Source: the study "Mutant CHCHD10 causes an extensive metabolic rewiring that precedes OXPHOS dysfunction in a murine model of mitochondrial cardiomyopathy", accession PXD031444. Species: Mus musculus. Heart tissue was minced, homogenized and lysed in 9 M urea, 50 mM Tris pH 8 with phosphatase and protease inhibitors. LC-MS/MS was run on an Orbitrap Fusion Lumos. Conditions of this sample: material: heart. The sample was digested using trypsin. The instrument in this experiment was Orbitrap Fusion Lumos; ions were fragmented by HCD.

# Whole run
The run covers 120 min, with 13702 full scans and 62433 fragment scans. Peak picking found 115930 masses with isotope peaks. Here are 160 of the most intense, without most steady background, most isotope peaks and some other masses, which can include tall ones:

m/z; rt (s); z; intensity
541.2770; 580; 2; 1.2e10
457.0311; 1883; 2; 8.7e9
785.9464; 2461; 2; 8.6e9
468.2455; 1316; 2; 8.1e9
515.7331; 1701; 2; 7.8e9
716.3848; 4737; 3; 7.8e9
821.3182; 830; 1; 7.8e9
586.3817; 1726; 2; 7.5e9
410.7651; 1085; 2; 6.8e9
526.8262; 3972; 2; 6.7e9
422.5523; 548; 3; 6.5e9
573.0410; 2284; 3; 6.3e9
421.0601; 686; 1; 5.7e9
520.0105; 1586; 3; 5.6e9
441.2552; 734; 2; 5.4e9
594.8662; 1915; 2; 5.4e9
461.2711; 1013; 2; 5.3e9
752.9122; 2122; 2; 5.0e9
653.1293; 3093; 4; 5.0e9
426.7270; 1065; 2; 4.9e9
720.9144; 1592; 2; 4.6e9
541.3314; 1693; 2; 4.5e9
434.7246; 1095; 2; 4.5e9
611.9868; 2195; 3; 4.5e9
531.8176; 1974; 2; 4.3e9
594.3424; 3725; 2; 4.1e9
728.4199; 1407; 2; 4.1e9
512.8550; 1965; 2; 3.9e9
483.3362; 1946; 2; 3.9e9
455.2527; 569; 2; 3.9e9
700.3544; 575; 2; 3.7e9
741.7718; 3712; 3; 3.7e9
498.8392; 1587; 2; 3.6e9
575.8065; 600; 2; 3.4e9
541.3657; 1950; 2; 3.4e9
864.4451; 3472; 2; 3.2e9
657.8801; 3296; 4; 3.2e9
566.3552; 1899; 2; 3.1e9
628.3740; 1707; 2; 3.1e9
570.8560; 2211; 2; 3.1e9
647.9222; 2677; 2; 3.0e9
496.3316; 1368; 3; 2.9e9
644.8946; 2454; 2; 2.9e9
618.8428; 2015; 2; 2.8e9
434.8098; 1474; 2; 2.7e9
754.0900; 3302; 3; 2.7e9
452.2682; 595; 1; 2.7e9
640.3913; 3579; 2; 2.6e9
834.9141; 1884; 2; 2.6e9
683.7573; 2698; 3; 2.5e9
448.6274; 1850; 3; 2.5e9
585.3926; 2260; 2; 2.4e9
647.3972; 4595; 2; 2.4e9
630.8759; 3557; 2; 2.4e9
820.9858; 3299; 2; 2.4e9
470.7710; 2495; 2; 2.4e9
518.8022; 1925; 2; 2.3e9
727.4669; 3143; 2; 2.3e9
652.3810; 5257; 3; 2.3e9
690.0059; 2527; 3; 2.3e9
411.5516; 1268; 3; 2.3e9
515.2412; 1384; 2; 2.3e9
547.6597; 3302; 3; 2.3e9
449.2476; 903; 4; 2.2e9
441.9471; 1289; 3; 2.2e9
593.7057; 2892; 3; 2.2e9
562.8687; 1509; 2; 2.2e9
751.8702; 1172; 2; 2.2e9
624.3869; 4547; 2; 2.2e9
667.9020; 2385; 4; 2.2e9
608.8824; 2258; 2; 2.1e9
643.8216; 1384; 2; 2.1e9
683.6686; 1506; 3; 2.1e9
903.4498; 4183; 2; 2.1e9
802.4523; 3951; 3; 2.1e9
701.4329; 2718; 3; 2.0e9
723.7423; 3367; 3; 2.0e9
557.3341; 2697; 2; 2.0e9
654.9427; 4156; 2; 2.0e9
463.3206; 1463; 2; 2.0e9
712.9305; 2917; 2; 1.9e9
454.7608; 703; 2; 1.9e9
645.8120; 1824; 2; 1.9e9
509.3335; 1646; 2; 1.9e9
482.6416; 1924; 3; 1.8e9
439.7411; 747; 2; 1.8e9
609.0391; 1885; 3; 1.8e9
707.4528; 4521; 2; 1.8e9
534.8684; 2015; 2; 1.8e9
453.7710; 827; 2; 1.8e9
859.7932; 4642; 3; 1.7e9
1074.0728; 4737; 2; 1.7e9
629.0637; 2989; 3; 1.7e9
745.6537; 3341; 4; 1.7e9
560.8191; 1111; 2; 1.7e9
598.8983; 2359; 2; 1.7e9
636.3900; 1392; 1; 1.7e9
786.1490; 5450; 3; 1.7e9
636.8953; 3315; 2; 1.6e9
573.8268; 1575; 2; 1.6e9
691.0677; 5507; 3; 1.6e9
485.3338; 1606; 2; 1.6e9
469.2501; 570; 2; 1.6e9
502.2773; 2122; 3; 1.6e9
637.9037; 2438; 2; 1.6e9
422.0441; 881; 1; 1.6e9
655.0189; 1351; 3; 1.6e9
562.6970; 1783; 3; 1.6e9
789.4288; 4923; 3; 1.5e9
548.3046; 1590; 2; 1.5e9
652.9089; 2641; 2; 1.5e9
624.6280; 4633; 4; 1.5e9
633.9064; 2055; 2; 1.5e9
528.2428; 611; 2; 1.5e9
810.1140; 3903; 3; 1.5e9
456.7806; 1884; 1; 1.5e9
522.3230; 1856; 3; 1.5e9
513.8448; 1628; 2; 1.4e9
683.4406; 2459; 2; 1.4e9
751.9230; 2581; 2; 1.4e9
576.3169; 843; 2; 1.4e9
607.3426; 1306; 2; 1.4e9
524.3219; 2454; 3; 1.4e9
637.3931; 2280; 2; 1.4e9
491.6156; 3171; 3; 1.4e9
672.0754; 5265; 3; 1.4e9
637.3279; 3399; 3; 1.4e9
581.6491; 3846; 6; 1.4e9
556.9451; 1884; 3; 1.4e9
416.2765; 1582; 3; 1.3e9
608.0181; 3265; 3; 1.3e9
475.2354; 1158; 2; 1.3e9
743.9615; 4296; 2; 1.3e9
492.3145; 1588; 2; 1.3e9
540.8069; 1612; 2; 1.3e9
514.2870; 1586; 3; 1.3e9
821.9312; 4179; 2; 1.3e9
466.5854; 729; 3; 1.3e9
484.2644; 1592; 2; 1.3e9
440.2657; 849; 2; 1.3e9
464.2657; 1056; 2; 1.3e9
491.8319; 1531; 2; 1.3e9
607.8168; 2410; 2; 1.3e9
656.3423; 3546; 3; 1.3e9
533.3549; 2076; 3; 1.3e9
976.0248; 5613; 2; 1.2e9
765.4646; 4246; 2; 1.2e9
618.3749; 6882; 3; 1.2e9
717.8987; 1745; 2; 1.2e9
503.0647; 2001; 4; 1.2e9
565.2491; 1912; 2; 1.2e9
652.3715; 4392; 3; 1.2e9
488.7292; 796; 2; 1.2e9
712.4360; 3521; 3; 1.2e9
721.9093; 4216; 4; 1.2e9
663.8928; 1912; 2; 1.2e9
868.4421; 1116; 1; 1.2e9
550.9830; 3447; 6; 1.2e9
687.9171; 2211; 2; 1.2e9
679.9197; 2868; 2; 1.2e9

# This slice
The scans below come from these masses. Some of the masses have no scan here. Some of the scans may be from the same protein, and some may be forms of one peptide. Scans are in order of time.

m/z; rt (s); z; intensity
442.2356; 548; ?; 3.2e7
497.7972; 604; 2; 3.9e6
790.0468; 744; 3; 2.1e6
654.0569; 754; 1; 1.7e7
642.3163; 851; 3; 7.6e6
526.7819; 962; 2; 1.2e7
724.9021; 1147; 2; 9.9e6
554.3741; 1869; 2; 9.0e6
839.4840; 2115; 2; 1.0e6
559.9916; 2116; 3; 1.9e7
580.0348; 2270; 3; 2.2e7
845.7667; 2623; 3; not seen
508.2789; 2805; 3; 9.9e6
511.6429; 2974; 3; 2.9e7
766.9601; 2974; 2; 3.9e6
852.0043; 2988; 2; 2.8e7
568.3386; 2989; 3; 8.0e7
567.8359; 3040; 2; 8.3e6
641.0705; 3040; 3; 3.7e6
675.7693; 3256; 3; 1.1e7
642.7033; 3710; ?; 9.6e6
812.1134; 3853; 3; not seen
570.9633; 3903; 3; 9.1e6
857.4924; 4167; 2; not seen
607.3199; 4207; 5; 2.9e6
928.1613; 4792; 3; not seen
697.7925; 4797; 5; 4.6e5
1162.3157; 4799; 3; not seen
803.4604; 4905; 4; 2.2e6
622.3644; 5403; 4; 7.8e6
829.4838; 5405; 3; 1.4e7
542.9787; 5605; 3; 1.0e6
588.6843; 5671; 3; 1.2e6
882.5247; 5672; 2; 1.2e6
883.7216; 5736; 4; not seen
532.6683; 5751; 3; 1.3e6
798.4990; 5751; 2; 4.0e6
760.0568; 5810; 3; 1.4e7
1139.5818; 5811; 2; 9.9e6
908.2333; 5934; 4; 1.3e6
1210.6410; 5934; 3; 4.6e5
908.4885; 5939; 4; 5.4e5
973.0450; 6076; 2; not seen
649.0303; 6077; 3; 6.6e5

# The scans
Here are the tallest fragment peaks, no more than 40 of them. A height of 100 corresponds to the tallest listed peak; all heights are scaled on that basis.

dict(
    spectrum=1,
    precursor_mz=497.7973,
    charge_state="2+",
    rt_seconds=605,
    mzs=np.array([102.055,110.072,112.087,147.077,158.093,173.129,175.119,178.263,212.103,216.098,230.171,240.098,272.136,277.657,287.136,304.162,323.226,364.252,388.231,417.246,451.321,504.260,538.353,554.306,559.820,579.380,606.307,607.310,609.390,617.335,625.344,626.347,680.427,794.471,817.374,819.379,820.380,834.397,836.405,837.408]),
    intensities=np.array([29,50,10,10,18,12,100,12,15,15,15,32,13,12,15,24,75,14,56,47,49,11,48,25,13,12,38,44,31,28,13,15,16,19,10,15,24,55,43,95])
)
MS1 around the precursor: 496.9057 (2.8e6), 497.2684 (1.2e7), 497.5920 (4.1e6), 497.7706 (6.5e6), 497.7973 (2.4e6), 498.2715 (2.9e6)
Possible peptides:
1. VTGGAASK(+304.21)	strong
From: Large ribosomal subunit protein uL29 (Rpl35, Q6ZWV7)
Assignments:
a2	173.13
y1	451.32
y2	538.35
y3	609.39
y4	680.43
y6	794.47

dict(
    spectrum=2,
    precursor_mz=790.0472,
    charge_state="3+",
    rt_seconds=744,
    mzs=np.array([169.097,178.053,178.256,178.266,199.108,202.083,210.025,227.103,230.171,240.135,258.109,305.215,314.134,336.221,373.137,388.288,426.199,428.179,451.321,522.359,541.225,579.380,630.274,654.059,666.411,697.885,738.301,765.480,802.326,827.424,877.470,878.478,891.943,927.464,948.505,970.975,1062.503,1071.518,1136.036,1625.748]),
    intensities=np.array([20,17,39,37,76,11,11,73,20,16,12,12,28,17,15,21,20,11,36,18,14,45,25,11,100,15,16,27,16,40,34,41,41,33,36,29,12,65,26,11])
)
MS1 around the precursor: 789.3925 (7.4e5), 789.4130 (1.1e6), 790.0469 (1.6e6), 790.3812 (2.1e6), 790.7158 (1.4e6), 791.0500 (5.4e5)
Possible peptides:
1. PESNSAEGSDRSEEQVSGAK(+304.21)	very strong
From: 2-hydroxyacyl-CoA lyase 1 (Hacl1, Q9QXE0)
Assignments:
a2	199.11
int(SN)	202.08
b2	227.10
int(EQ)	258.11
intact tag	305.22
b3	314.13
b4	428.18
y1	451.32
y2	522.36
y3	579.38
y4	666.41
y10 2+	697.89
b14 2+	738.30
y5	765.48
b15 2+	802.33
y13 2+	827.42
y14 2+	891.94
y15 2+	927.46
y16 2+	970.98
y18-H2O 2+	1062.50
y18 2+	1071.52
y19 2+	1136.04

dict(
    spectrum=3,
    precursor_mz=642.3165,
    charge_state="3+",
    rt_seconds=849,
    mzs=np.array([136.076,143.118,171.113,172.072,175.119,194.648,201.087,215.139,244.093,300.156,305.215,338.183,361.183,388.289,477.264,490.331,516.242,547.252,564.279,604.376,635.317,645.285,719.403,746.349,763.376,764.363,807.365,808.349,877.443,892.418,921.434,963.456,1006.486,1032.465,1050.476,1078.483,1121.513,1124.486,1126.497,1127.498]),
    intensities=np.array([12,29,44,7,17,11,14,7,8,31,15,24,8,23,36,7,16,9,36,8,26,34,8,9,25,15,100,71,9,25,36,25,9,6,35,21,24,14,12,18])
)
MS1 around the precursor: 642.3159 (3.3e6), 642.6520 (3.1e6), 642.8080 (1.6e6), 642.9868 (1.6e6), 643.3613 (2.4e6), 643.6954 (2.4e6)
Possible peptides:
1. NGK(+304.21)DQDAEQAPEYR	very strong
From: Myelin-oligodendrocyte glycoprotein (Mog, Q61885)
Assignments:
immonium Y	136.08
b2	172.07
y1	175.12
intact tag	305.22
y2	338.18
y4-NH3	547.25
y4	564.28
b3	604.38
y5	635.32
b4	719.40
y6-NH3	746.35
y6	763.38
y12 2+	877.44
y7	892.42
y8	963.46
y9	1078.48

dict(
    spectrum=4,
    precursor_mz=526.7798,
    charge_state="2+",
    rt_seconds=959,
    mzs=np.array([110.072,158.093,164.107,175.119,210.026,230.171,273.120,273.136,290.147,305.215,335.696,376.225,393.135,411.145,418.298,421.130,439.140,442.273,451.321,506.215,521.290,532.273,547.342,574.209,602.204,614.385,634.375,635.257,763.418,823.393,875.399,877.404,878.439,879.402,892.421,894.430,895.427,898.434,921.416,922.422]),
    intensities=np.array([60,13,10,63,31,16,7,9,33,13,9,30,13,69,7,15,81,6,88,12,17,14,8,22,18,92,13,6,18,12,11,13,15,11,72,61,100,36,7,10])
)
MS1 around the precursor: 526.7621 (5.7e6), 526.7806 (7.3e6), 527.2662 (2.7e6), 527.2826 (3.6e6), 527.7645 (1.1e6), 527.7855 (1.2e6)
Possible peptides:
1. (+304.21)-LEC(+57.02)GGGR	strong
From: Aldehyde dehydrogenase 1A1 (Aldh1a1, P24549) (or a close relative)
Assignments:
y1-NH3	158.09
y1	175.12
intact tag	305.22
b1	418.30
y5	506.22
b2	547.34
y6	635.26
b6	878.44

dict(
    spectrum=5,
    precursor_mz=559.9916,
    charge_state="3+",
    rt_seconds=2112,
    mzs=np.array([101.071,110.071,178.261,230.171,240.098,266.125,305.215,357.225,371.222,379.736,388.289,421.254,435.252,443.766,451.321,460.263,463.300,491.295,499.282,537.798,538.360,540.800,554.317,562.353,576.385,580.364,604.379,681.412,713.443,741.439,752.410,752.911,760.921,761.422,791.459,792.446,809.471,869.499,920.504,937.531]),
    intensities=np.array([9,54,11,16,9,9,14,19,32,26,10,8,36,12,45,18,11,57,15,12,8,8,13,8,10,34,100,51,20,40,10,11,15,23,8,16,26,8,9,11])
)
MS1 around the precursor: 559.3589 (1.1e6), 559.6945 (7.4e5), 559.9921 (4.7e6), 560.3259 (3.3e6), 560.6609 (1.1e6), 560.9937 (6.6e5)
Possible peptides:
1. (+304.21)-WLHQQTEK(+304.21)	very strong
From: UDP-glucose:glycoprotein glucosyltransferase 1 (Uggt1, Q6P5E4)
Assignments:
immonium Q	101.07
immonium H	110.07
int(HQ)	266.13
intact tag	305.22
b3 2+	371.22
b4 2+	435.25
y1	451.32
y5-H2O 2+	460.26
a1	463.30
b1	491.30
b5 2+	499.28
y6 2+	537.80
b6-H2O 2+	540.80
p-NH3 3+	554.32
y2-H2O	562.35
a2	576.39
y2	580.36
b2	604.38
y3	681.41
a3	713.44
b3	741.44
y4-H2O	791.46
y4-NH3	792.45
y4	809.47
b4	869.50
y5-NH3	920.50
y5	937.53

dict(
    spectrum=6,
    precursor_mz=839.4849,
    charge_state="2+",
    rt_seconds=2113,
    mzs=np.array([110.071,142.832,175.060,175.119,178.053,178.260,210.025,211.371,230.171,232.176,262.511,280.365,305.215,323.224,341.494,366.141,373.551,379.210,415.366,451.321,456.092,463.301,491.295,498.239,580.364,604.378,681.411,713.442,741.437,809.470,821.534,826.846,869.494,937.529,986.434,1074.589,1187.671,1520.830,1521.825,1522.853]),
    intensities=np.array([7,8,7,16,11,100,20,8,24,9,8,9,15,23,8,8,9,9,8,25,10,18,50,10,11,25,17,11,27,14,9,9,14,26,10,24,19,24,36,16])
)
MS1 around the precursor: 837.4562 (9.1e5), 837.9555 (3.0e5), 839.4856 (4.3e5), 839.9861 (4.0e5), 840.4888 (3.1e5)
Same neutral mass as scan 5, at another charge and at about the same time. Shared peaks include scan 5's b2, b3, b4, y1, y2, y3, y4 and y5.
Possible peptides:
1. (+304.21)-WLHQQTEK(+304.21)	very strong
From: UDP-glucose:glycoprotein glucosyltransferase 1 (Uggt1, Q6P5E4)
Assignments:
immonium H	110.07
intact tag	305.22
int(LHQ)	379.21
y1	451.32
a1	463.30
b1	491.30
y2	580.36
b2	604.38
y3	681.41
a3	713.44
b3	741.44
y4	809.47
b4	869.49
y5	937.53
y6	1074.59
y7	1187.67

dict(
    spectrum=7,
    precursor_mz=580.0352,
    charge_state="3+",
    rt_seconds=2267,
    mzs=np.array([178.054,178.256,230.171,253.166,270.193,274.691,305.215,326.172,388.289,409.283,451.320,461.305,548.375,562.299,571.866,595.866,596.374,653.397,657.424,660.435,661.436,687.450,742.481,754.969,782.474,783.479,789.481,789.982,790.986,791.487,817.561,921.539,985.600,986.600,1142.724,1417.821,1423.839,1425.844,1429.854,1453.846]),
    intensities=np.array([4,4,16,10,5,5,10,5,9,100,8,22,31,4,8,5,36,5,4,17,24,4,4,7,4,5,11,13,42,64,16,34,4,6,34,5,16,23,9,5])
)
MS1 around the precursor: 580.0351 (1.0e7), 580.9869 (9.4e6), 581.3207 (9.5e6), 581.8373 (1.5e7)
Possible peptides:
1. YK(+304.21)PLDLRPK(+304.21)	strong
From: Large ribosomal subunit protein uL29 (Rpl35, Q6ZWV7)
Assignments:
int(LR)	270.19
y2 2+	274.69
intact tag	305.22
int(PLD)	326.17
y4 2+	409.28
y1	451.32
y2	548.38
y7 2+	571.87
b7 2+	595.87
b2	596.37
y3-NH3	687.45
b4-NH3	789.48
y4	817.56
b5	921.54
y7	1142.72

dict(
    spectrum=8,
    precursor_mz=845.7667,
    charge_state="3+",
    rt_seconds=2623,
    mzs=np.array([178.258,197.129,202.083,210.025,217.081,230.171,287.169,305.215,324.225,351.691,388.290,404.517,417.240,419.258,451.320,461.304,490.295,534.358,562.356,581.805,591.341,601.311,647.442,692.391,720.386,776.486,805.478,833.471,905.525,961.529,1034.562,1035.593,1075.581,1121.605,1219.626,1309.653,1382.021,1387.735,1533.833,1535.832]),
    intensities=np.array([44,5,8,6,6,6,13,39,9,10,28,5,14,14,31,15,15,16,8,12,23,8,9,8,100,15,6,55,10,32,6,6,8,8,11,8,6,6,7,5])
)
Possible peptides:
1. (+304.21)-NATELQNSGMSEEELM(+15.99)K(+304.21)	weak
2. (+304.21)-NATELQNSGM(+15.99)SEEELMK(+304.21)	very weak
From: Peroxisomal biogenesis factor 19 (Pex19, Q8VCI5)
Assignments for the first candidate:
int(NS)	202.08
int(SE)	217.08
intact tag	305.22
b1	419.26
y1	451.32
b2	490.30
y2-CH4SO	534.36
b3	591.34
y3-CH4SO	647.44
a4	692.39
b4	720.39
y4-CH4SO	776.49
a5	805.48
b5	833.47
y5-CH4SO	905.53
b6	961.53
b7	1075.58
y7-CH4SO	1121.61
b9	1219.63

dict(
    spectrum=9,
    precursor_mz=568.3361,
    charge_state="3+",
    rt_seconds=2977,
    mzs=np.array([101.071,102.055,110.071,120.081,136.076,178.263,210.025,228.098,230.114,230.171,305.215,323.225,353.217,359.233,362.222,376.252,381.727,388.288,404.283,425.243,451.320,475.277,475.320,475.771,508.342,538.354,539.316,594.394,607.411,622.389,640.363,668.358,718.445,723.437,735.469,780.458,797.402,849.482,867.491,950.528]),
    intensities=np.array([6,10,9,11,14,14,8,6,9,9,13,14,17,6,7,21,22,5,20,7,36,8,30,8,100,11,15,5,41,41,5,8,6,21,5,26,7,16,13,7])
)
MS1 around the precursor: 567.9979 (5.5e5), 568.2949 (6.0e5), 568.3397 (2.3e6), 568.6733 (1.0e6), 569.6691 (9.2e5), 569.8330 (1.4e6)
Possible peptides:
1. (+304.21)-VAFTGSTQVGK(+304.21)	strong
From: Aldehyde dehydrogenase 1A1 (Aldh1a1, P24549)
Assignments:
immonium Q	101.07
immonium F	120.08
int(TQ)	230.11
intact tag	305.22
b1	404.28
y1	451.32
b2	475.32
y2	508.34
a3	594.39
y3	607.41
b3	622.39
y4-NH3	718.45
b4	723.44
y4	735.47
b5	780.46
b6-H2O	849.48
b6	867.49
b7-H2O	950.53

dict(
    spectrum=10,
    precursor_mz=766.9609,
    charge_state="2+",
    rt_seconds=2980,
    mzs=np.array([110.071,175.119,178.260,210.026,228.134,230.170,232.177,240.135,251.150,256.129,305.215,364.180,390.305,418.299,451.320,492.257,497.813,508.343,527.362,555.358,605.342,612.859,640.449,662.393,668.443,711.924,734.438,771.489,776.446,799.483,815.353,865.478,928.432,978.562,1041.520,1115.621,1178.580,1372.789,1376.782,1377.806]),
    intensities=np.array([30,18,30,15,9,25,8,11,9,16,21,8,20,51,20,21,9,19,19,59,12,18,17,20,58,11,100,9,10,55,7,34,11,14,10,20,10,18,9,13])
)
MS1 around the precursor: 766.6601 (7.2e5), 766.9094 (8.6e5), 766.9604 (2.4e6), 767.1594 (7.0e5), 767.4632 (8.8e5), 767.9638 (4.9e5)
Possible peptides:
1. (+304.21)-LHLMPEGK(+304.21)	very strong
From: Serine hydrolase BPHL (Bphl, Q8R164)
Assignments:
immonium H	110.07
int(HL)	251.15
intact tag	305.22
a1	390.31
b1	418.30
y1	451.32
y2	508.34
a2	527.36
b2	555.36
a3	640.45
b3	668.44
y4	734.44
a4	771.49
b4	799.48
y5	865.48
y6	978.56
y7	1115.62

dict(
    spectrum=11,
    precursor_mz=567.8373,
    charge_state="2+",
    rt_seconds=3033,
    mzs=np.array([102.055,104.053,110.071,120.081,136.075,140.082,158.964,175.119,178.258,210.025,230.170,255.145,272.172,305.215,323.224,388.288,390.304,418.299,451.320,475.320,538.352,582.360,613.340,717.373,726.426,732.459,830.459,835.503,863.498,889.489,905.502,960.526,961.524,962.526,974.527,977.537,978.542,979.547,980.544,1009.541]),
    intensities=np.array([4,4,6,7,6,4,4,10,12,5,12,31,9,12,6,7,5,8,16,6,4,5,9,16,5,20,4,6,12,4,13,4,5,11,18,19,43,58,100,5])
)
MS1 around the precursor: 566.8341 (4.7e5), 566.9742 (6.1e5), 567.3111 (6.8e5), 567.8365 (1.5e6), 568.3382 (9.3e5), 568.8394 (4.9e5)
Possible peptides:
1. (+304.21)-LGLSGMPR	very strong
From: Cytochrome c oxidase subunit 1 (Mtco1, P00397)
Assignments:
immonium M	104.05
y1	175.12
y2-NH3	255.15
y2	272.17
intact tag	305.22
a1	390.30
b1	418.30
b2	475.32
y7	717.37
b5	732.46
a6	835.50
b6	863.50

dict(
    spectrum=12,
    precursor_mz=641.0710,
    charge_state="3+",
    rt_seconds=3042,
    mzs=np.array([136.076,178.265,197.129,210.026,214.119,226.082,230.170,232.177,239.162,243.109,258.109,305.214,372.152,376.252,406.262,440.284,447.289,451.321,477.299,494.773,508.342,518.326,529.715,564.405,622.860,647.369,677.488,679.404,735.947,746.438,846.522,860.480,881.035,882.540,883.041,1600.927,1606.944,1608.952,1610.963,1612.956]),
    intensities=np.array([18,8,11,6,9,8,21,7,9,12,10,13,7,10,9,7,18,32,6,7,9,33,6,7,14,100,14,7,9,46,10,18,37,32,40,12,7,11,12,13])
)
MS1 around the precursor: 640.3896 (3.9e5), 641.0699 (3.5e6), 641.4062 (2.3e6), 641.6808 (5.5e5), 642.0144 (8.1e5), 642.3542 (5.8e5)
Possible peptides:
1. (+304.21)-TAYGK(+304.21)DLIK(+304.21)	very strong
From: Annexin A11 (Anxa11, P97384)
Assignments:
immonium Y	136.08
intact tag	305.21
b1	406.26
y1	451.32
b2	477.30
y2	564.41
b6 2+	622.86
y3	677.49
b7 2+	679.40
b8 2+	735.95

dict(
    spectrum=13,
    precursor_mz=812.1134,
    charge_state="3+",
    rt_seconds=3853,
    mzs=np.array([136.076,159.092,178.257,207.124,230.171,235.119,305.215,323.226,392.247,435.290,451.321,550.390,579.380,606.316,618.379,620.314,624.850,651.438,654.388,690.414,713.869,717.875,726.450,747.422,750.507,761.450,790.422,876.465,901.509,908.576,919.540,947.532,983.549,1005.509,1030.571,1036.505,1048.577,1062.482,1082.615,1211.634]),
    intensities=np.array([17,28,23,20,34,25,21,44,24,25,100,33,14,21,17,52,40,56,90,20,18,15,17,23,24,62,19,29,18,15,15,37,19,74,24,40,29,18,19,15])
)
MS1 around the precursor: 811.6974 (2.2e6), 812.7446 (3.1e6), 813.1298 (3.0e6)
Possible peptides:
1. (+304.21)-ELAEEEPHLVEQFQK(+304.21)	very strong
From: Peroxisomal biogenesis factor 19 (Pex19, Q8VCI5)
Assignments:
intact tag	305.22
y1	451.32
y2	579.38
y12 3+	606.32
b3	618.38
b8 2+	620.31
y3	726.45
b4	747.42
b5	876.47
y5	983.55
b6	1005.51
y6	1082.62
Probably co-isolated: (+304.21)-TVAGGAWTYNTTSAVTVK(+304.21) (3+, m/z 812.45): y2 550.39, y3 651.44, b5 690.41, y4 750.51, b6 761.45, y6 908.58, b7 947.53, b8 1048.58, b9 1211.63

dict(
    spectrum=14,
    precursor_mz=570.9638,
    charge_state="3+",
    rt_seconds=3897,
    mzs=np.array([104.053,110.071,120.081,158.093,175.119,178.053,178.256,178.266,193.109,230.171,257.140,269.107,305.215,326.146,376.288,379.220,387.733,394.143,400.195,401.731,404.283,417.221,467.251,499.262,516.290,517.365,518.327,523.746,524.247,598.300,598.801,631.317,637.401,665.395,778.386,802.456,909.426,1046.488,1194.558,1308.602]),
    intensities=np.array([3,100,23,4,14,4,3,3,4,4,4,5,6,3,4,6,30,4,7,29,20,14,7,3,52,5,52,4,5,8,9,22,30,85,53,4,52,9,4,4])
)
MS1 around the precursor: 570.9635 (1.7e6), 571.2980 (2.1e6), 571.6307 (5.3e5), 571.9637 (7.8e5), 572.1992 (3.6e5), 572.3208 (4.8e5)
Possible peptides:
1. (+304.21)-VNFHMFDVGGQR	very strong
From: Guanine nucleotide-binding protein G(s) subunit alpha isoforms XLas (Gnas, Q6R0H7) (or a close relative)
Assignments:
immonium M	104.05
immonium H	110.07
immonium F	120.08
y1-NH3	158.09
y1	175.12
int(HM)	269.11
intact tag	305.22
a1	376.29
int(MFD)	394.14
y4-NH3	400.20
b4 2+	401.73
b1	404.28
y4	417.22
b5 2+	467.25
y5-NH3	499.26
y5	516.29
b2	518.33
y9 2+	523.75
y9 2+ isotope	524.25
b7 2+	598.30
b7 2+ isotope	598.80
y6	631.32
a3	637.40
b3	665.40
y7	778.39
b4	802.46
y8	909.43
y9	1046.49

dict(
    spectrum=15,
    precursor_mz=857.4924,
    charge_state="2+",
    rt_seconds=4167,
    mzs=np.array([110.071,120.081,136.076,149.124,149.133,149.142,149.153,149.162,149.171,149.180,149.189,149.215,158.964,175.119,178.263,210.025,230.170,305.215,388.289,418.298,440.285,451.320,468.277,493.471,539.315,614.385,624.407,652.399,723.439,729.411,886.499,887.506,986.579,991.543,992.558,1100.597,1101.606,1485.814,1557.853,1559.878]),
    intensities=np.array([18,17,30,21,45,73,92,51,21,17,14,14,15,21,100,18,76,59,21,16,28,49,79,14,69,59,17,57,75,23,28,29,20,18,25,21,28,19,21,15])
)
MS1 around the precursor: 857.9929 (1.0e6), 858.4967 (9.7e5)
Possible peptides:
1. (+304.21)-YALAYVDYK(+304.21)	very strong
From: Mitochondrial import receptor subunit TOM34 (Tomm34, Q9CYG7)
Assignments:
immonium Y	136.08
intact tag	305.22
a1	440.29
y1	451.32
b1	468.28
b2	539.32
y2	614.39
a3	624.41
b3	652.40
b4	723.44
y3	729.41
b5	886.50
b5 isotope	887.51
y5	991.54
b7	1100.60
b7 isotope	1101.61

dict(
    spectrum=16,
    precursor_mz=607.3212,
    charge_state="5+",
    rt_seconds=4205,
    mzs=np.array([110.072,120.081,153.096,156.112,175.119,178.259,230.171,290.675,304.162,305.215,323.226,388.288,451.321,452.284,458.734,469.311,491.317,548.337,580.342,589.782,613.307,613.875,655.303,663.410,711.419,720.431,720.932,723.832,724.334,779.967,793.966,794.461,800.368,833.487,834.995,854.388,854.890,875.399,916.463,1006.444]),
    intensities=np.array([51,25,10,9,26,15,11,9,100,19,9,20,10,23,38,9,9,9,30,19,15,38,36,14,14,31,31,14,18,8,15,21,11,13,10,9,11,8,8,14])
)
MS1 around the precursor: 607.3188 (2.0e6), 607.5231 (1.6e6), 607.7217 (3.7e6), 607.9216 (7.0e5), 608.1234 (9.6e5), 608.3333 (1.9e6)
Possible peptides:
1. (+304.21)-FQVDK(+304.21)VNFHMFDVGGQRDER	very strong
From: Guanine nucleotide-binding protein G(s) subunit alpha isoforms XLas (Gnas, Q6R0H7) (or a close relative)
Assignments:
immonium H	110.07
immonium F	120.08
y1	175.12
y2	304.16
intact tag	305.22
b1	452.28
y8 2+	458.73
int(DK(+304.21))	548.34
b2	580.34
y10 2+	589.78
b5 2+	613.88
y11 2+	655.30
b6 2+	663.41
b7-H2O 2+	711.42
b7 2+	720.43
b7 2+ isotope	720.93
y12 2+	723.83
y12 2+ isotope	724.33
b8 2+	793.97
b8 2+ isotope	794.46
y7-NH3	800.37
y14 2+	854.39
y14 2+ isotope	854.89
y8	916.46

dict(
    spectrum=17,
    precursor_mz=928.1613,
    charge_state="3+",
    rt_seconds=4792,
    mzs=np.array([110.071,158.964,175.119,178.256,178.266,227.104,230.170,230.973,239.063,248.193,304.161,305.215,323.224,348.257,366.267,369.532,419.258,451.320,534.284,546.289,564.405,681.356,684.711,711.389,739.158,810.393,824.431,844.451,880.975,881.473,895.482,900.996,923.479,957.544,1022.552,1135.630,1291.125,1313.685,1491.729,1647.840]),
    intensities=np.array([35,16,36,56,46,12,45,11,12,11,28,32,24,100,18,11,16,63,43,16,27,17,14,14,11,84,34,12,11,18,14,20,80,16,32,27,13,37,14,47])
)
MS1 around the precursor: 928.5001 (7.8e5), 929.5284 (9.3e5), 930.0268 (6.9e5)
Possible peptides:
1. (+304.21)-NDFEIVLPENAEK(+304.21)ELEER	very strong
From: Cell division cycle 5-like protein (Cdc5l, Q6A068)
Assignments:
y1	175.12
int(PE)	227.10
y2	304.16
intact tag	305.22
b1	419.26
b2	534.28
y4	546.29
b3	681.36
y9 2+	711.39
b4	810.39
y11 2+	824.43
y12 2+	880.98
y12 2+ isotope	881.47
a5	895.48
b5	923.48
b6	1022.55
b7	1135.63
y11	1647.84

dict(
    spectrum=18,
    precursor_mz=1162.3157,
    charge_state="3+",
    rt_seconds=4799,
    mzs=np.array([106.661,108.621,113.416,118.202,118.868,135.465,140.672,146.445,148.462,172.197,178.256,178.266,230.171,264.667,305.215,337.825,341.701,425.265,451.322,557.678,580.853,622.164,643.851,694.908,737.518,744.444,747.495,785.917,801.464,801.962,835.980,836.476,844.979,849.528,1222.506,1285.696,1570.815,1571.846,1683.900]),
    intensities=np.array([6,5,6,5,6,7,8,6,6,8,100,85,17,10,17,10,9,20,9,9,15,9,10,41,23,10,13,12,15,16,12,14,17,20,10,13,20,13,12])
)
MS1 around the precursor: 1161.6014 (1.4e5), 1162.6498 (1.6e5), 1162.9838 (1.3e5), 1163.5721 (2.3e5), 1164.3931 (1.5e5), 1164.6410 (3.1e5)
Possible peptides:
1. (+304.21)-K(+304.21)YPYVEVNSILGIDSAYDQNRK(+304.21)	very strong
From: UDP-glucose:glycoprotein glucosyltransferase 1 (Uggt1, Q6P5E4)
Assignments:
intact tag	305.22
y4 2+	425.27
y1	451.32
b4 2+	580.85
b6 2+	694.91
b1	737.52
b7 2+	744.44
y11 2+	785.92
b8 2+	801.46
b8 2+ isotope	801.96
b9-H2O 2+	835.98
b9-H2O 2+ isotope	836.48
b9 2+	844.98
y4	849.53
y8	1285.70
y11	1570.82
y12	1683.90

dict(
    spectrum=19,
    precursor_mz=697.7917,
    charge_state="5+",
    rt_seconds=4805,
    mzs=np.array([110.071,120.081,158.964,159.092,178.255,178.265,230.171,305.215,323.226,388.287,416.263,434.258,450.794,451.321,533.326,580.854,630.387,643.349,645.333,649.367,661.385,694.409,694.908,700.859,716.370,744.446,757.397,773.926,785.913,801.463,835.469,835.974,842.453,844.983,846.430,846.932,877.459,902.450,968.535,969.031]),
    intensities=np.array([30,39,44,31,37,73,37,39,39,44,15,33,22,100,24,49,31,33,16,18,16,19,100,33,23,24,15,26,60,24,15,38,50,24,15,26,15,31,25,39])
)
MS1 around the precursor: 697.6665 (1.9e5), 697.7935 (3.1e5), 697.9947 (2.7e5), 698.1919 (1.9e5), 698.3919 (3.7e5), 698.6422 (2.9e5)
Same neutral mass as scan 18, in a different charge state and at about the same time. Shared peaks include scan 18's b4 2+, b6 2+, b7 2+, b8 2+, b9 2+, y1 and y11 2+.
Possible peptides:
1. (+304.21)-K(+304.21)YPYVEVNSILGIDSAYDQNRK(+304.21)	very strong
From: UDP-glucose:glycoprotein glucosyltransferase 1 (Uggt1, Q6P5E4)
Assignments:
intact tag	305.22
b2 2+	450.79
y1	451.32
b4 2+	580.85
b5 2+	630.39
y8 2+	643.35
b6 2+	694.91
y9 2+	700.86
b7 2+	744.45
y10 2+	757.40
y11 2+	785.91
b8 2+	801.46
b9-H2O 2+	835.97
y12 2+	842.45
b9 2+	844.98

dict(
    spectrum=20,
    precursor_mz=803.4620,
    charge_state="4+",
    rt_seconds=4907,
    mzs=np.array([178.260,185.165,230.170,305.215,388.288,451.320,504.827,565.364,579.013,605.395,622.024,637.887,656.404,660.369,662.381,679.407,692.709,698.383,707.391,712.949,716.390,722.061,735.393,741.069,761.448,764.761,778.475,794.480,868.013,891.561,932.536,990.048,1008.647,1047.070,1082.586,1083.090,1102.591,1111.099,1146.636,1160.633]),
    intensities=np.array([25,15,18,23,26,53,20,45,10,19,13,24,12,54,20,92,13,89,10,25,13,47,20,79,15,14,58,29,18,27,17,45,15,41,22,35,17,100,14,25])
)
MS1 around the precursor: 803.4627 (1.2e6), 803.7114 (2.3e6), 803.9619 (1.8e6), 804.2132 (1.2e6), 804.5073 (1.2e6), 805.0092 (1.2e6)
Possible peptides:
1. (+304.21)-RK(+304.21)DGVFLYFEDNAGVIVNNK(+304.21)	very strong
From: Large ribosomal subunit protein uL14 (Rpl23, P62830)
Assignments:
intact tag	305.22
y1	451.32
b3 2+	504.83
y2	565.36
b9 3+	579.01
b10 3+	622.02
b6 2+	656.40
b11 3+	660.37
y3-NH3	662.38
y3	679.41
b12 3+	698.38
b7 2+	712.95
b13 3+	722.06
b14 3+	741.07
y4-NH3	761.45
y4	778.48
b8 2+	794.48
b9 2+	868.01
y5	891.56
b10 2+	932.54
b11 2+	990.05
b3	1008.65
b12 2+	1047.07
b13 2+	1082.59
b13 2+ isotope	1083.09
b14-NH3 2+	1102.59
b14 2+	1111.10
b15 2+	1160.63

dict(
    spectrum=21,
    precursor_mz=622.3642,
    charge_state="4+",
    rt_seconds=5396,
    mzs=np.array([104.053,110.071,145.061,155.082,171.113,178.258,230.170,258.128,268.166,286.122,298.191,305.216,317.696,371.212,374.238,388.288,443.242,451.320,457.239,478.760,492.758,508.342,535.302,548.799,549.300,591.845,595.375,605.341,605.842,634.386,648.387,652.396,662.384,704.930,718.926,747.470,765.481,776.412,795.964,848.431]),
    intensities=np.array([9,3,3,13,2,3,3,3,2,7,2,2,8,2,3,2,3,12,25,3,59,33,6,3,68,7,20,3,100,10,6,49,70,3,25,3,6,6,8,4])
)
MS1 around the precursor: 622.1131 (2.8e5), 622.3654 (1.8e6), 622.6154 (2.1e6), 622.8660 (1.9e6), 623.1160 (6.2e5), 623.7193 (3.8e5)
Possible peptides:
1. (+304.21)-VGEGEHAILLLPGMLGSGK(+304.21)	very strong
From: Serine hydrolase BPHL (Bphl, Q8R164)
Assignments:
immonium M	104.05
immonium H	110.07
int(GS)	145.06
int(PG)	155.08
int(LG)	171.11
int(LPG)	268.17
int(PGM)	286.12
y3 2+	298.19
intact tag	305.22
y4-H2O 2+	317.70
y5-H2O 2+	374.24
y1	451.32
b6 2+	457.24
b7 2+	492.76
y2	508.34
b8 2+	549.30
y3	595.38
b9 2+	605.84
y4-H2O	634.39
y4	652.40
b10 2+	662.38
b11 2+	718.93
y5-H2O	747.47
y5	765.48
b5	776.41
b13 2+	795.96

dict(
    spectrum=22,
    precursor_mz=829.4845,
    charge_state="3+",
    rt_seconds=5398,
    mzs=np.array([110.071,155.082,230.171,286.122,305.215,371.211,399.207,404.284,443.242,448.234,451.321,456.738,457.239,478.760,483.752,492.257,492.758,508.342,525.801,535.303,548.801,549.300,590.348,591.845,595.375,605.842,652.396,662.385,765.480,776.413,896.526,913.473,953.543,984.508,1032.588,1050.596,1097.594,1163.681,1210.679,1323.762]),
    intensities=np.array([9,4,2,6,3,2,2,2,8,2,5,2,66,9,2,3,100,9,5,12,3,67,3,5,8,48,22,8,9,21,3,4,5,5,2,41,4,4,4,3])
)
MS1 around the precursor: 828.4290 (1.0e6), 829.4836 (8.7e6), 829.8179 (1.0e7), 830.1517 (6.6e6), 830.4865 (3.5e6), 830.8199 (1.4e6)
The same neutral mass as scan 21, in a different charge state and at about the same time. The peaks in common include that scan's b8 2+, b9 2+, b10 2+, y1, y2, y3, y4 and y5.
Possible peptides:
1. (+304.21)-VGEGEHAILLLPGMLGSGK(+304.21)	very strong
From: Serine hydrolase BPHL (Bphl, Q8R164)
Assignments:
immonium H	110.07
int(PG)	155.08
int(PGM)	286.12
intact tag	305.22
int(LPGM)	399.21
b1	404.28
b6-H2O 2+	448.23
y1	451.32
b6 2+	457.24
b7-H2O 2+	483.75
b7 2+	492.76
y2	508.34
y8 2+	525.80
b8 2+	549.30
b3	590.35
y3	595.38
b9 2+	605.84
y4	652.40
b10 2+	662.39
y5	765.48
b5	776.41
y6	896.53
b6	913.47
y7	953.54
b7	984.51
y8-H2O	1032.59
y8	1050.60
b8	1097.59
y9	1163.68
b9	1210.68
b10	1323.76

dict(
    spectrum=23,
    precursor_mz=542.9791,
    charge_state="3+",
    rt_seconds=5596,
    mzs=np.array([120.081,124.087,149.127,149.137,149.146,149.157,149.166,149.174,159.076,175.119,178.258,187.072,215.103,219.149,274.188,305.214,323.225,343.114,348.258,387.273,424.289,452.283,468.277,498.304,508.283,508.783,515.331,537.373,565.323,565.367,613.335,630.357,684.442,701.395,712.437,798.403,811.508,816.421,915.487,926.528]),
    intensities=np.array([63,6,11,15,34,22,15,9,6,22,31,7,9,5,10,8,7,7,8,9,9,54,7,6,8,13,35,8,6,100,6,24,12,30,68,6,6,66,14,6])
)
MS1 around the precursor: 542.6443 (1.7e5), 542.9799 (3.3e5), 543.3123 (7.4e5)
Possible peptides:
1. (+304.21)-FLFVDADQIVR	very strong
From: UDP-glucose:glycoprotein glucosyltransferase 1 (Uggt1, Q6P5E4)
Assignments:
immonium F	120.08
int(DA-CO)	159.08
y1	175.12
int(DA)	187.07
int(VD)	215.10
y2	274.19
intact tag	305.21
y3	387.27
a1	424.29
b1	452.28
y4-NH3	498.30
y4	515.33
a2	537.37
b2	565.37
y5-NH3	613.34
y5	630.36
a3	684.44
y6	701.40
b3	712.44
b4	811.51
y7	816.42
y8	915.49
b5	926.53

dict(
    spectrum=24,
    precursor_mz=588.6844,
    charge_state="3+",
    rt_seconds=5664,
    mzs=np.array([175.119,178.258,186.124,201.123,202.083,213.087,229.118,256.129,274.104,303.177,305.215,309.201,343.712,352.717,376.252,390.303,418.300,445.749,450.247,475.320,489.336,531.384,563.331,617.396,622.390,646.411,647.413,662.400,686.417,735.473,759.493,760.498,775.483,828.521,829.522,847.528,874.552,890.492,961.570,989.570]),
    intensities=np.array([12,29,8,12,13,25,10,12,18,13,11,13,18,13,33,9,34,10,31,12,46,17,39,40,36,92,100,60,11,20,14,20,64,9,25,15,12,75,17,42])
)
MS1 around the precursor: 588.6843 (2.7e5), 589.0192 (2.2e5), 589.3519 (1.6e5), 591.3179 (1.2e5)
Possible peptides:
1. (+304.21)-ALQSADVIVLFGAR	very strong
From: 2-hydroxyacyl-CoA lyase 1 (Hacl1, Q9QXE0)
Assignments:
y1	175.12
int(SAD)	274.10
y3	303.18
intact tag	305.22
b1	376.25
y4	450.25
b2	489.34
y5	563.33
b3	617.40
y6	662.40
b4-H2O	686.42
y7	775.48
y8	874.55
b6	890.49
a7	961.57
b7	989.57

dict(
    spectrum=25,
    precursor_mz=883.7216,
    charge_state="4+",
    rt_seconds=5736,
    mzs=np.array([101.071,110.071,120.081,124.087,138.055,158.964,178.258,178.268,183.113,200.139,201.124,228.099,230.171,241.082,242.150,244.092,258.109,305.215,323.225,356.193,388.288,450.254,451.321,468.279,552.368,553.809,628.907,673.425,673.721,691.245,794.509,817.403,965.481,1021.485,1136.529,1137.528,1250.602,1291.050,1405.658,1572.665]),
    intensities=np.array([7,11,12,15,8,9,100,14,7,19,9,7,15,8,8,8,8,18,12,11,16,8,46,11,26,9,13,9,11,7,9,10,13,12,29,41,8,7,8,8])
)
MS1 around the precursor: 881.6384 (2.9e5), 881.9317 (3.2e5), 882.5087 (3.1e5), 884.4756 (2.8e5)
Possible peptides: not identified

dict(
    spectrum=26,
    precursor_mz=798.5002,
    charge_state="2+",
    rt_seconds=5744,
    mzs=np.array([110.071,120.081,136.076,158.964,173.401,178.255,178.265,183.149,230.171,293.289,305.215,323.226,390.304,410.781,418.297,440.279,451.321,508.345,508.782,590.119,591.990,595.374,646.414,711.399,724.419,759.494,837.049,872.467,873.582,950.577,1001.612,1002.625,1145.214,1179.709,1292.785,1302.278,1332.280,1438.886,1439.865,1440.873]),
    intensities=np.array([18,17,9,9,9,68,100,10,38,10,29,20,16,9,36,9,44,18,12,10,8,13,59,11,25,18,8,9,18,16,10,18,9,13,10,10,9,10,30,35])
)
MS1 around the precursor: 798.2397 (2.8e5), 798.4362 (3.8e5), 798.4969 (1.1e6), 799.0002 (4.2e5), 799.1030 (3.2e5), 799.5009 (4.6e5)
Possible peptides:
1. (+304.21)-ILDLIESGK(+304.21)	very strong
From: Aldehyde dehydrogenase 1A1 (Aldh1a1, P24549)
Assignments:
intact tag	305.22
a1	390.30
b1	418.30
y1	451.32
y2	508.35
y3	595.37
b3	646.41
y4	724.42
b4	759.49
y6	950.58
b6	1001.61

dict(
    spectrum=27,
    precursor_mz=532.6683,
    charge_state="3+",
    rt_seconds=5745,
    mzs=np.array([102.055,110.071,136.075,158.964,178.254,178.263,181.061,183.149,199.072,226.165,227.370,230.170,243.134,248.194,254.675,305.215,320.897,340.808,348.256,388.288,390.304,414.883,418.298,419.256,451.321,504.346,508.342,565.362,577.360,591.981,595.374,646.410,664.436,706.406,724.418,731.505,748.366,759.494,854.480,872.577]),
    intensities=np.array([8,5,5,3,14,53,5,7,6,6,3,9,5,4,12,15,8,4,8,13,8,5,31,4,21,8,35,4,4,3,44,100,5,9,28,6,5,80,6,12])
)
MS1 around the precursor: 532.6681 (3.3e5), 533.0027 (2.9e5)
Same neutral mass as scan 26, in a different charge state and at about the same time. Shared peaks include that scan's b1, b3, b4, y1, y2, y3 and y4.
Possible peptides:
1. (+304.21)-ILDLIESGK(+304.21)	very strong
From: Aldehyde dehydrogenase 1A1 (Aldh1a1, P24549)
Assignments:
immonium E	102.06
y1 2+	226.17
int(IE)	243.13
y2 2+	254.68
intact tag	305.22
a1	390.30
b1	418.30
y5 2+	419.26
y1	451.32
y2	508.34
y3-H2O	577.36
y3	595.37
b3	646.41
y4-H2O	706.41
y4	724.42
b4	759.49
b5	872.58

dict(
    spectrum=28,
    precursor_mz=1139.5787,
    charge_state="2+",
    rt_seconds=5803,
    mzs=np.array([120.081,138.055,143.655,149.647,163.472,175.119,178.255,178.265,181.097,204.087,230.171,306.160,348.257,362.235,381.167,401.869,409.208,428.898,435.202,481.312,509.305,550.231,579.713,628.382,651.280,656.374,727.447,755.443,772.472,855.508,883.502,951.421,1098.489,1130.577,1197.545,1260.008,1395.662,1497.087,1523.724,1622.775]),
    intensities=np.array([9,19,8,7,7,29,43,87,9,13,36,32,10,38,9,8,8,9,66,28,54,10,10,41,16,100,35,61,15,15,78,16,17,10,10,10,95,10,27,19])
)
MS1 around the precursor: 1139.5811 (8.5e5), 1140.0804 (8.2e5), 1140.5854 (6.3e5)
Possible peptides:
1. (+304.21)-GFFVQPTVFSNVTDEMR	very strong
From: Aldehyde dehydrogenase 1A1 (Aldh1a1, P24549) (or a close relative)
Assignments:
immonium F	120.08
y1	175.12
y2	306.16
b1	362.24
y3	435.20
a2	481.31
b2	509.31
y4	550.23
a3	628.38
y5	651.28
b3	656.37
a4	727.45
b4	755.44
a5	855.51
b5	883.50
y8	951.42
y9	1098.49
p-H2O 2+	1130.58
y12	1395.66
y13	1523.72
y14	1622.78

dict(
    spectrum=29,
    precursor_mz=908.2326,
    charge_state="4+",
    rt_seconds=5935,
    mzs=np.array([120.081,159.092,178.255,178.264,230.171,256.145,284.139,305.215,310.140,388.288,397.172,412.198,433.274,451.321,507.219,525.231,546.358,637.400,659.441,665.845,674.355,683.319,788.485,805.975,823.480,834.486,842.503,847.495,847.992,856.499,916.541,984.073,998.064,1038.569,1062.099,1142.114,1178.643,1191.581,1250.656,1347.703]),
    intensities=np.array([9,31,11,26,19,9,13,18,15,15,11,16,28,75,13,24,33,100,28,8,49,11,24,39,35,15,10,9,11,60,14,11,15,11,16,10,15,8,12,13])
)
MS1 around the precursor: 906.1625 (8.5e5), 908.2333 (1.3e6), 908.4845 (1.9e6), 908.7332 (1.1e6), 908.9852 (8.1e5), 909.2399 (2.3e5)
Possible peptides:
1. (+304.21)-QLLEQFDK(+304.21)TPWQC(+57.02)PPDSQWWK(+304.21)	very strong
From: 2-hydroxyacyl-CoA lyase 1 (Hacl1, Q9QXE0)
Assignments:
immonium F	120.08
immonium W	159.09
int(PW-CO)	256.15
int(PW)	284.14
intact tag	305.22
int(PPD)	310.14
int(PPDS)	397.17
int(PWQ)	412.20
b1	433.27
y1	451.32
int(PPDSQ)	525.23
b2	546.36
y2	637.40
b3	659.44
y8-NH3 2+	665.85
y8 2+	674.36
b4	788.49
b8 2+	805.98
y3	823.48
b9-H2O 2+	847.50
b9-NH3 2+	847.99
b9 2+	856.50
b5	916.54
b11 2+	998.06
y5	1038.57
b12 2+	1062.10
b13 2+	1142.11
b7	1178.64
y7	1250.66
y8	1347.70

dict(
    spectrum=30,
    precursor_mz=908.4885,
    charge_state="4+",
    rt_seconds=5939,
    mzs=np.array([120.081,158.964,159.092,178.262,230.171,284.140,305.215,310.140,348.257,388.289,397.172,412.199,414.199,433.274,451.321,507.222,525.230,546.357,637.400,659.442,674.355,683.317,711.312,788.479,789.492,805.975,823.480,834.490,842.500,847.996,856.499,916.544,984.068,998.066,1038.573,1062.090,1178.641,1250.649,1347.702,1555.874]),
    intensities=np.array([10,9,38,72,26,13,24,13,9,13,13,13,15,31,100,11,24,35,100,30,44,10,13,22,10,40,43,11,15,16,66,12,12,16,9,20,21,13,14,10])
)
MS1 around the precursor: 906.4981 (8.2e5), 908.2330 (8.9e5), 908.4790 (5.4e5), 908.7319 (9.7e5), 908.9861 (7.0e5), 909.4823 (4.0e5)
Possible peptides:
1. (+304.21)-QLLEQFDK(+304.21)TPWQC(+57.02)PPDSQWWK(+304.21) selected as M+1	very strong
From: 2-hydroxyacyl-CoA lyase 1 (Hacl1, Q9QXE0)
Assignments:
immonium F	120.08
immonium W	159.09
int(PW)	284.14
intact tag	305.22
int(PPD)	310.14
int(PPDS)	397.17
int(PWQ)	412.20
b1	433.27
y1	451.32
int(PPDSQ)	525.23
b2	546.36
y2	637.40
b3	659.44
y8 2+	674.36
int(PPDSQW)	711.31
b4	788.48
b8 2+	805.98
y3	823.48
b9 2+	856.50
b5	916.54
b11 2+	998.07
y5	1038.57
b12 2+	1062.09
b7	1178.64
y7	1250.65
y8	1347.70

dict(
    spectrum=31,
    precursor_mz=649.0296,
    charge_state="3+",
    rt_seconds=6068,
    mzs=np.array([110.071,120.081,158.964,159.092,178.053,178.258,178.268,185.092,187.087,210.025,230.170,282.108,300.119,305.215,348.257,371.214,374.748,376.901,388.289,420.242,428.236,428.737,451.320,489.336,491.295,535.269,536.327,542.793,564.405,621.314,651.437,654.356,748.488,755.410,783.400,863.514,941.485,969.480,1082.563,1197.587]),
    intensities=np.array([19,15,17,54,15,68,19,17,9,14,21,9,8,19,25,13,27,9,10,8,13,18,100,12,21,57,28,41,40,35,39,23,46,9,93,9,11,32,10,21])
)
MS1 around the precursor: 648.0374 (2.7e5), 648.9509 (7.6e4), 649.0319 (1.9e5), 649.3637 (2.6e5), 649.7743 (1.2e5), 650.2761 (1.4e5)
Possible peptides:
1. (+304.21)-WYEWLDPSIK(+304.21)	very strong
From: Cell division cycle 5-like protein (Cdc5l, Q6A068)
Assignments:
immonium W	159.09
int(PS)	185.09
int(DPS-H2O)	282.11
int(DPS)	300.12
intact tag	305.22
y4 2+	374.75
y1	451.32
b1	491.30
y2	564.41
y3	651.44
b2	654.36
y4	748.49
a3	755.41
b3	783.40
y5	863.51
a4	941.49
b4	969.48
b5	1082.56
b6	1197.59

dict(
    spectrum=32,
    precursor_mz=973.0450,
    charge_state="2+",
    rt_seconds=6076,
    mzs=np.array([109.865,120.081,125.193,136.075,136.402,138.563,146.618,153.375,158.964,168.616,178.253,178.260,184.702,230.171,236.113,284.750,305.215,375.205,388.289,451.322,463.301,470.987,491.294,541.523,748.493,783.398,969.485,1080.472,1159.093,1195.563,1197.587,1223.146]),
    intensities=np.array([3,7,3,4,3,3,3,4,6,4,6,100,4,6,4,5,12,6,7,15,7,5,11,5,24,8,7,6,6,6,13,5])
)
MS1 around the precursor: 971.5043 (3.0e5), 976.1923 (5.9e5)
Same neutral mass as scan 31, at another charge and at about the same time. Shared peaks include scan 31's b1, b3, b4, b6, y1 and y4.
Possible peptides:
1. (+304.21)-WYEWLDPSIK(+304.21)	very strong
From: Cell division cycle 5-like protein (Cdc5l, Q6A068)
Assignments:
immonium Y	136.08
intact tag	305.22
y1	451.32
a1	463.30
b1	491.29
y4	748.49
b3	783.40
b4	969.49
b6	1197.59

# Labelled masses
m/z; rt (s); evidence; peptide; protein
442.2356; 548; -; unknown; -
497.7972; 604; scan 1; VTGGAASK(+304.21); Rpl35
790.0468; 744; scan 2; PESNSAEGSDRSEEQVSGAK(+304.21); Hacl1
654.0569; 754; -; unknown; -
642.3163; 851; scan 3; NGK(+304.21)DQDAEQAPEYR; Mog
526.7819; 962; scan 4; (+304.21)-LEC(+57.02)GGGR; Aldh1a1 (or a close relative)
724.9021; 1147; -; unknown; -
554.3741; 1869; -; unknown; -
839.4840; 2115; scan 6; (+304.21)-WLHQQTEK(+304.21); Uggt1
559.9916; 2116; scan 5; (+304.21)-WLHQQTEK(+304.21); Uggt1
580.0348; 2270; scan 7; YK(+304.21)PLDLRPK(+304.21); Rpl35
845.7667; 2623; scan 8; (+304.21)-NATELQNSGMSEEELM(+15.99)K(+304.21) (site uncertain); Pex19
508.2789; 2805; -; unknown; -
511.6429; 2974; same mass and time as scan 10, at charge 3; (+304.21)-LHLMPEGK(+304.21); Bphl
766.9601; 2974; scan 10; (+304.21)-LHLMPEGK(+304.21); Bphl
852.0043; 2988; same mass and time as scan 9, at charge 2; (+304.21)-VAFTGSTQVGK(+304.21); Aldh1a1
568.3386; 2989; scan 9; (+304.21)-VAFTGSTQVGK(+304.21); Aldh1a1
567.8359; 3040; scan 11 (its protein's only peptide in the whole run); (+304.21)-LGLSGMPR; Mtco1 (rests on one peptide)
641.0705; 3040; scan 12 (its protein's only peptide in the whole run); (+304.21)-TAYGK(+304.21)DLIK(+304.21); Anxa11 (rests on one peptide)
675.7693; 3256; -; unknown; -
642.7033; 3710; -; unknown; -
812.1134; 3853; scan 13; (+304.21)-ELAEEEPHLVEQFQK(+304.21); Pex19
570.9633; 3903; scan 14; (+304.21)-VNFHMFDVGGQR; Gnas (or a close relative)
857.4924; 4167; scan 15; (+304.21)-YALAYVDYK(+304.21); Tomm34
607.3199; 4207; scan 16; (+304.21)-FQVDK(+304.21)VNFHMFDVGGQRDER; Gnas (or a close relative)
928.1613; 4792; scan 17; (+304.21)-NDFEIVLPENAEK(+304.21)ELEER; Cdc5l
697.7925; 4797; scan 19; (+304.21)-K(+304.21)YPYVEVNSILGIDSAYDQNRK(+304.21); Uggt1
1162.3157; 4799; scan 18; (+304.21)-K(+304.21)YPYVEVNSILGIDSAYDQNRK(+304.21); Uggt1
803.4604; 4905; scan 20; (+304.21)-RK(+304.21)DGVFLYFEDNAGVIVNNK(+304.21); Rpl23
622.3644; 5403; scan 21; (+304.21)-VGEGEHAILLLPGMLGSGK(+304.21); Bphl
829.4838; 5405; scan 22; (+304.21)-VGEGEHAILLLPGMLGSGK(+304.21); Bphl
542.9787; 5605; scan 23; (+304.21)-FLFVDADQIVR; Uggt1
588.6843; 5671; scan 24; (+304.21)-ALQSADVIVLFGAR; Hacl1
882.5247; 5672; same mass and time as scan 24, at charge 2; (+304.21)-ALQSADVIVLFGAR; Hacl1
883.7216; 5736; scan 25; unknown; -
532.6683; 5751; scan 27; (+304.21)-ILDLIESGK(+304.21); Aldh1a1
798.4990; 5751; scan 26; (+304.21)-ILDLIESGK(+304.21); Aldh1a1
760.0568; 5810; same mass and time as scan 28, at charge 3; (+304.21)-GFFVQPTVFSNVTDEMR; Aldh1a1 (or a close relative)
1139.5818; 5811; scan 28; (+304.21)-GFFVQPTVFSNVTDEMR; Aldh1a1 (or a close relative)
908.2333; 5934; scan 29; (+304.21)-QLLEQFDK(+304.21)TPWQC(+57.02)PPDSQWWK(+304.21); Hacl1
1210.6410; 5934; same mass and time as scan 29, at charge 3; (+304.21)-QLLEQFDK(+304.21)TPWQC(+57.02)PPDSQWWK(+304.21); Hacl1
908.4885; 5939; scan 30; (+304.21)-QLLEQFDK(+304.21)TPWQC(+57.02)PPDSQWWK(+304.21) selected as M+1; Hacl1
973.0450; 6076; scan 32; (+304.21)-WYEWLDPSIK(+304.21); Cdc5l
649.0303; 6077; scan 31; (+304.21)-WYEWLDPSIK(+304.21); Cdc5l

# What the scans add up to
- Scans 1 and 7: 2 peptides of Large ribosomal subunit protein uL29 (Rpl35, Q6ZWV7). These scans cover residues 36-43 and 78-86 of its 123 residues.
- Scans 2, 24, 29 and 30: 3 peptides of 2-hydroxyacyl-CoA lyase 1 (Hacl1, Q9QXE0). These scans cover residues 2-21, 272-285 and 334-354 of its 581 residues.
- Scans 4, 9, 26, 27 and 28: 4 peptides of Aldehyde dehydrogenase 1A1 (Aldh1a1, P24549). These scans cover residues 242-252, 354-362, 368-374 and 379-395 of its 501 residues. 2 of the peptides could also come from a close relative.
- Scans 5, 6, 18, 19 and 23: 3 peptides of UDP-glucose:glycoprotein glucosyltransferase 1 (Uggt1, Q6P5E4). These scans cover residues 596-617, 1324-1331 and 1354-1364 of its 1551 residues.
- Scans 8 and 13: 2 peptides of Peroxisomal biogenesis factor 19 (Pex19, Q8VCI5). These scans cover residues 93-107 and 139-155 of its 299 residues.
- Scans 10, 21 and 22: 2 peptides of Serine hydrolase BPHL (Bphl, Q8R164). These scans cover residues 56-74 and 264-271 of its 291 residues.
- Scans 14 and 16: 2 peptides of Guanine nucleotide-binding protein G(s) subunit alpha isoforms XLas (Gnas, Q6R0H7). These scans cover residues 951-970 of its 1133 residues. Each could also come from a close relative.
- Scans 17, 31 and 32: 2 peptides of Cell division cycle 5-like protein (Cdc5l, Q6A068). These scans cover residues 50-59 and 488-505 of its 802 residues.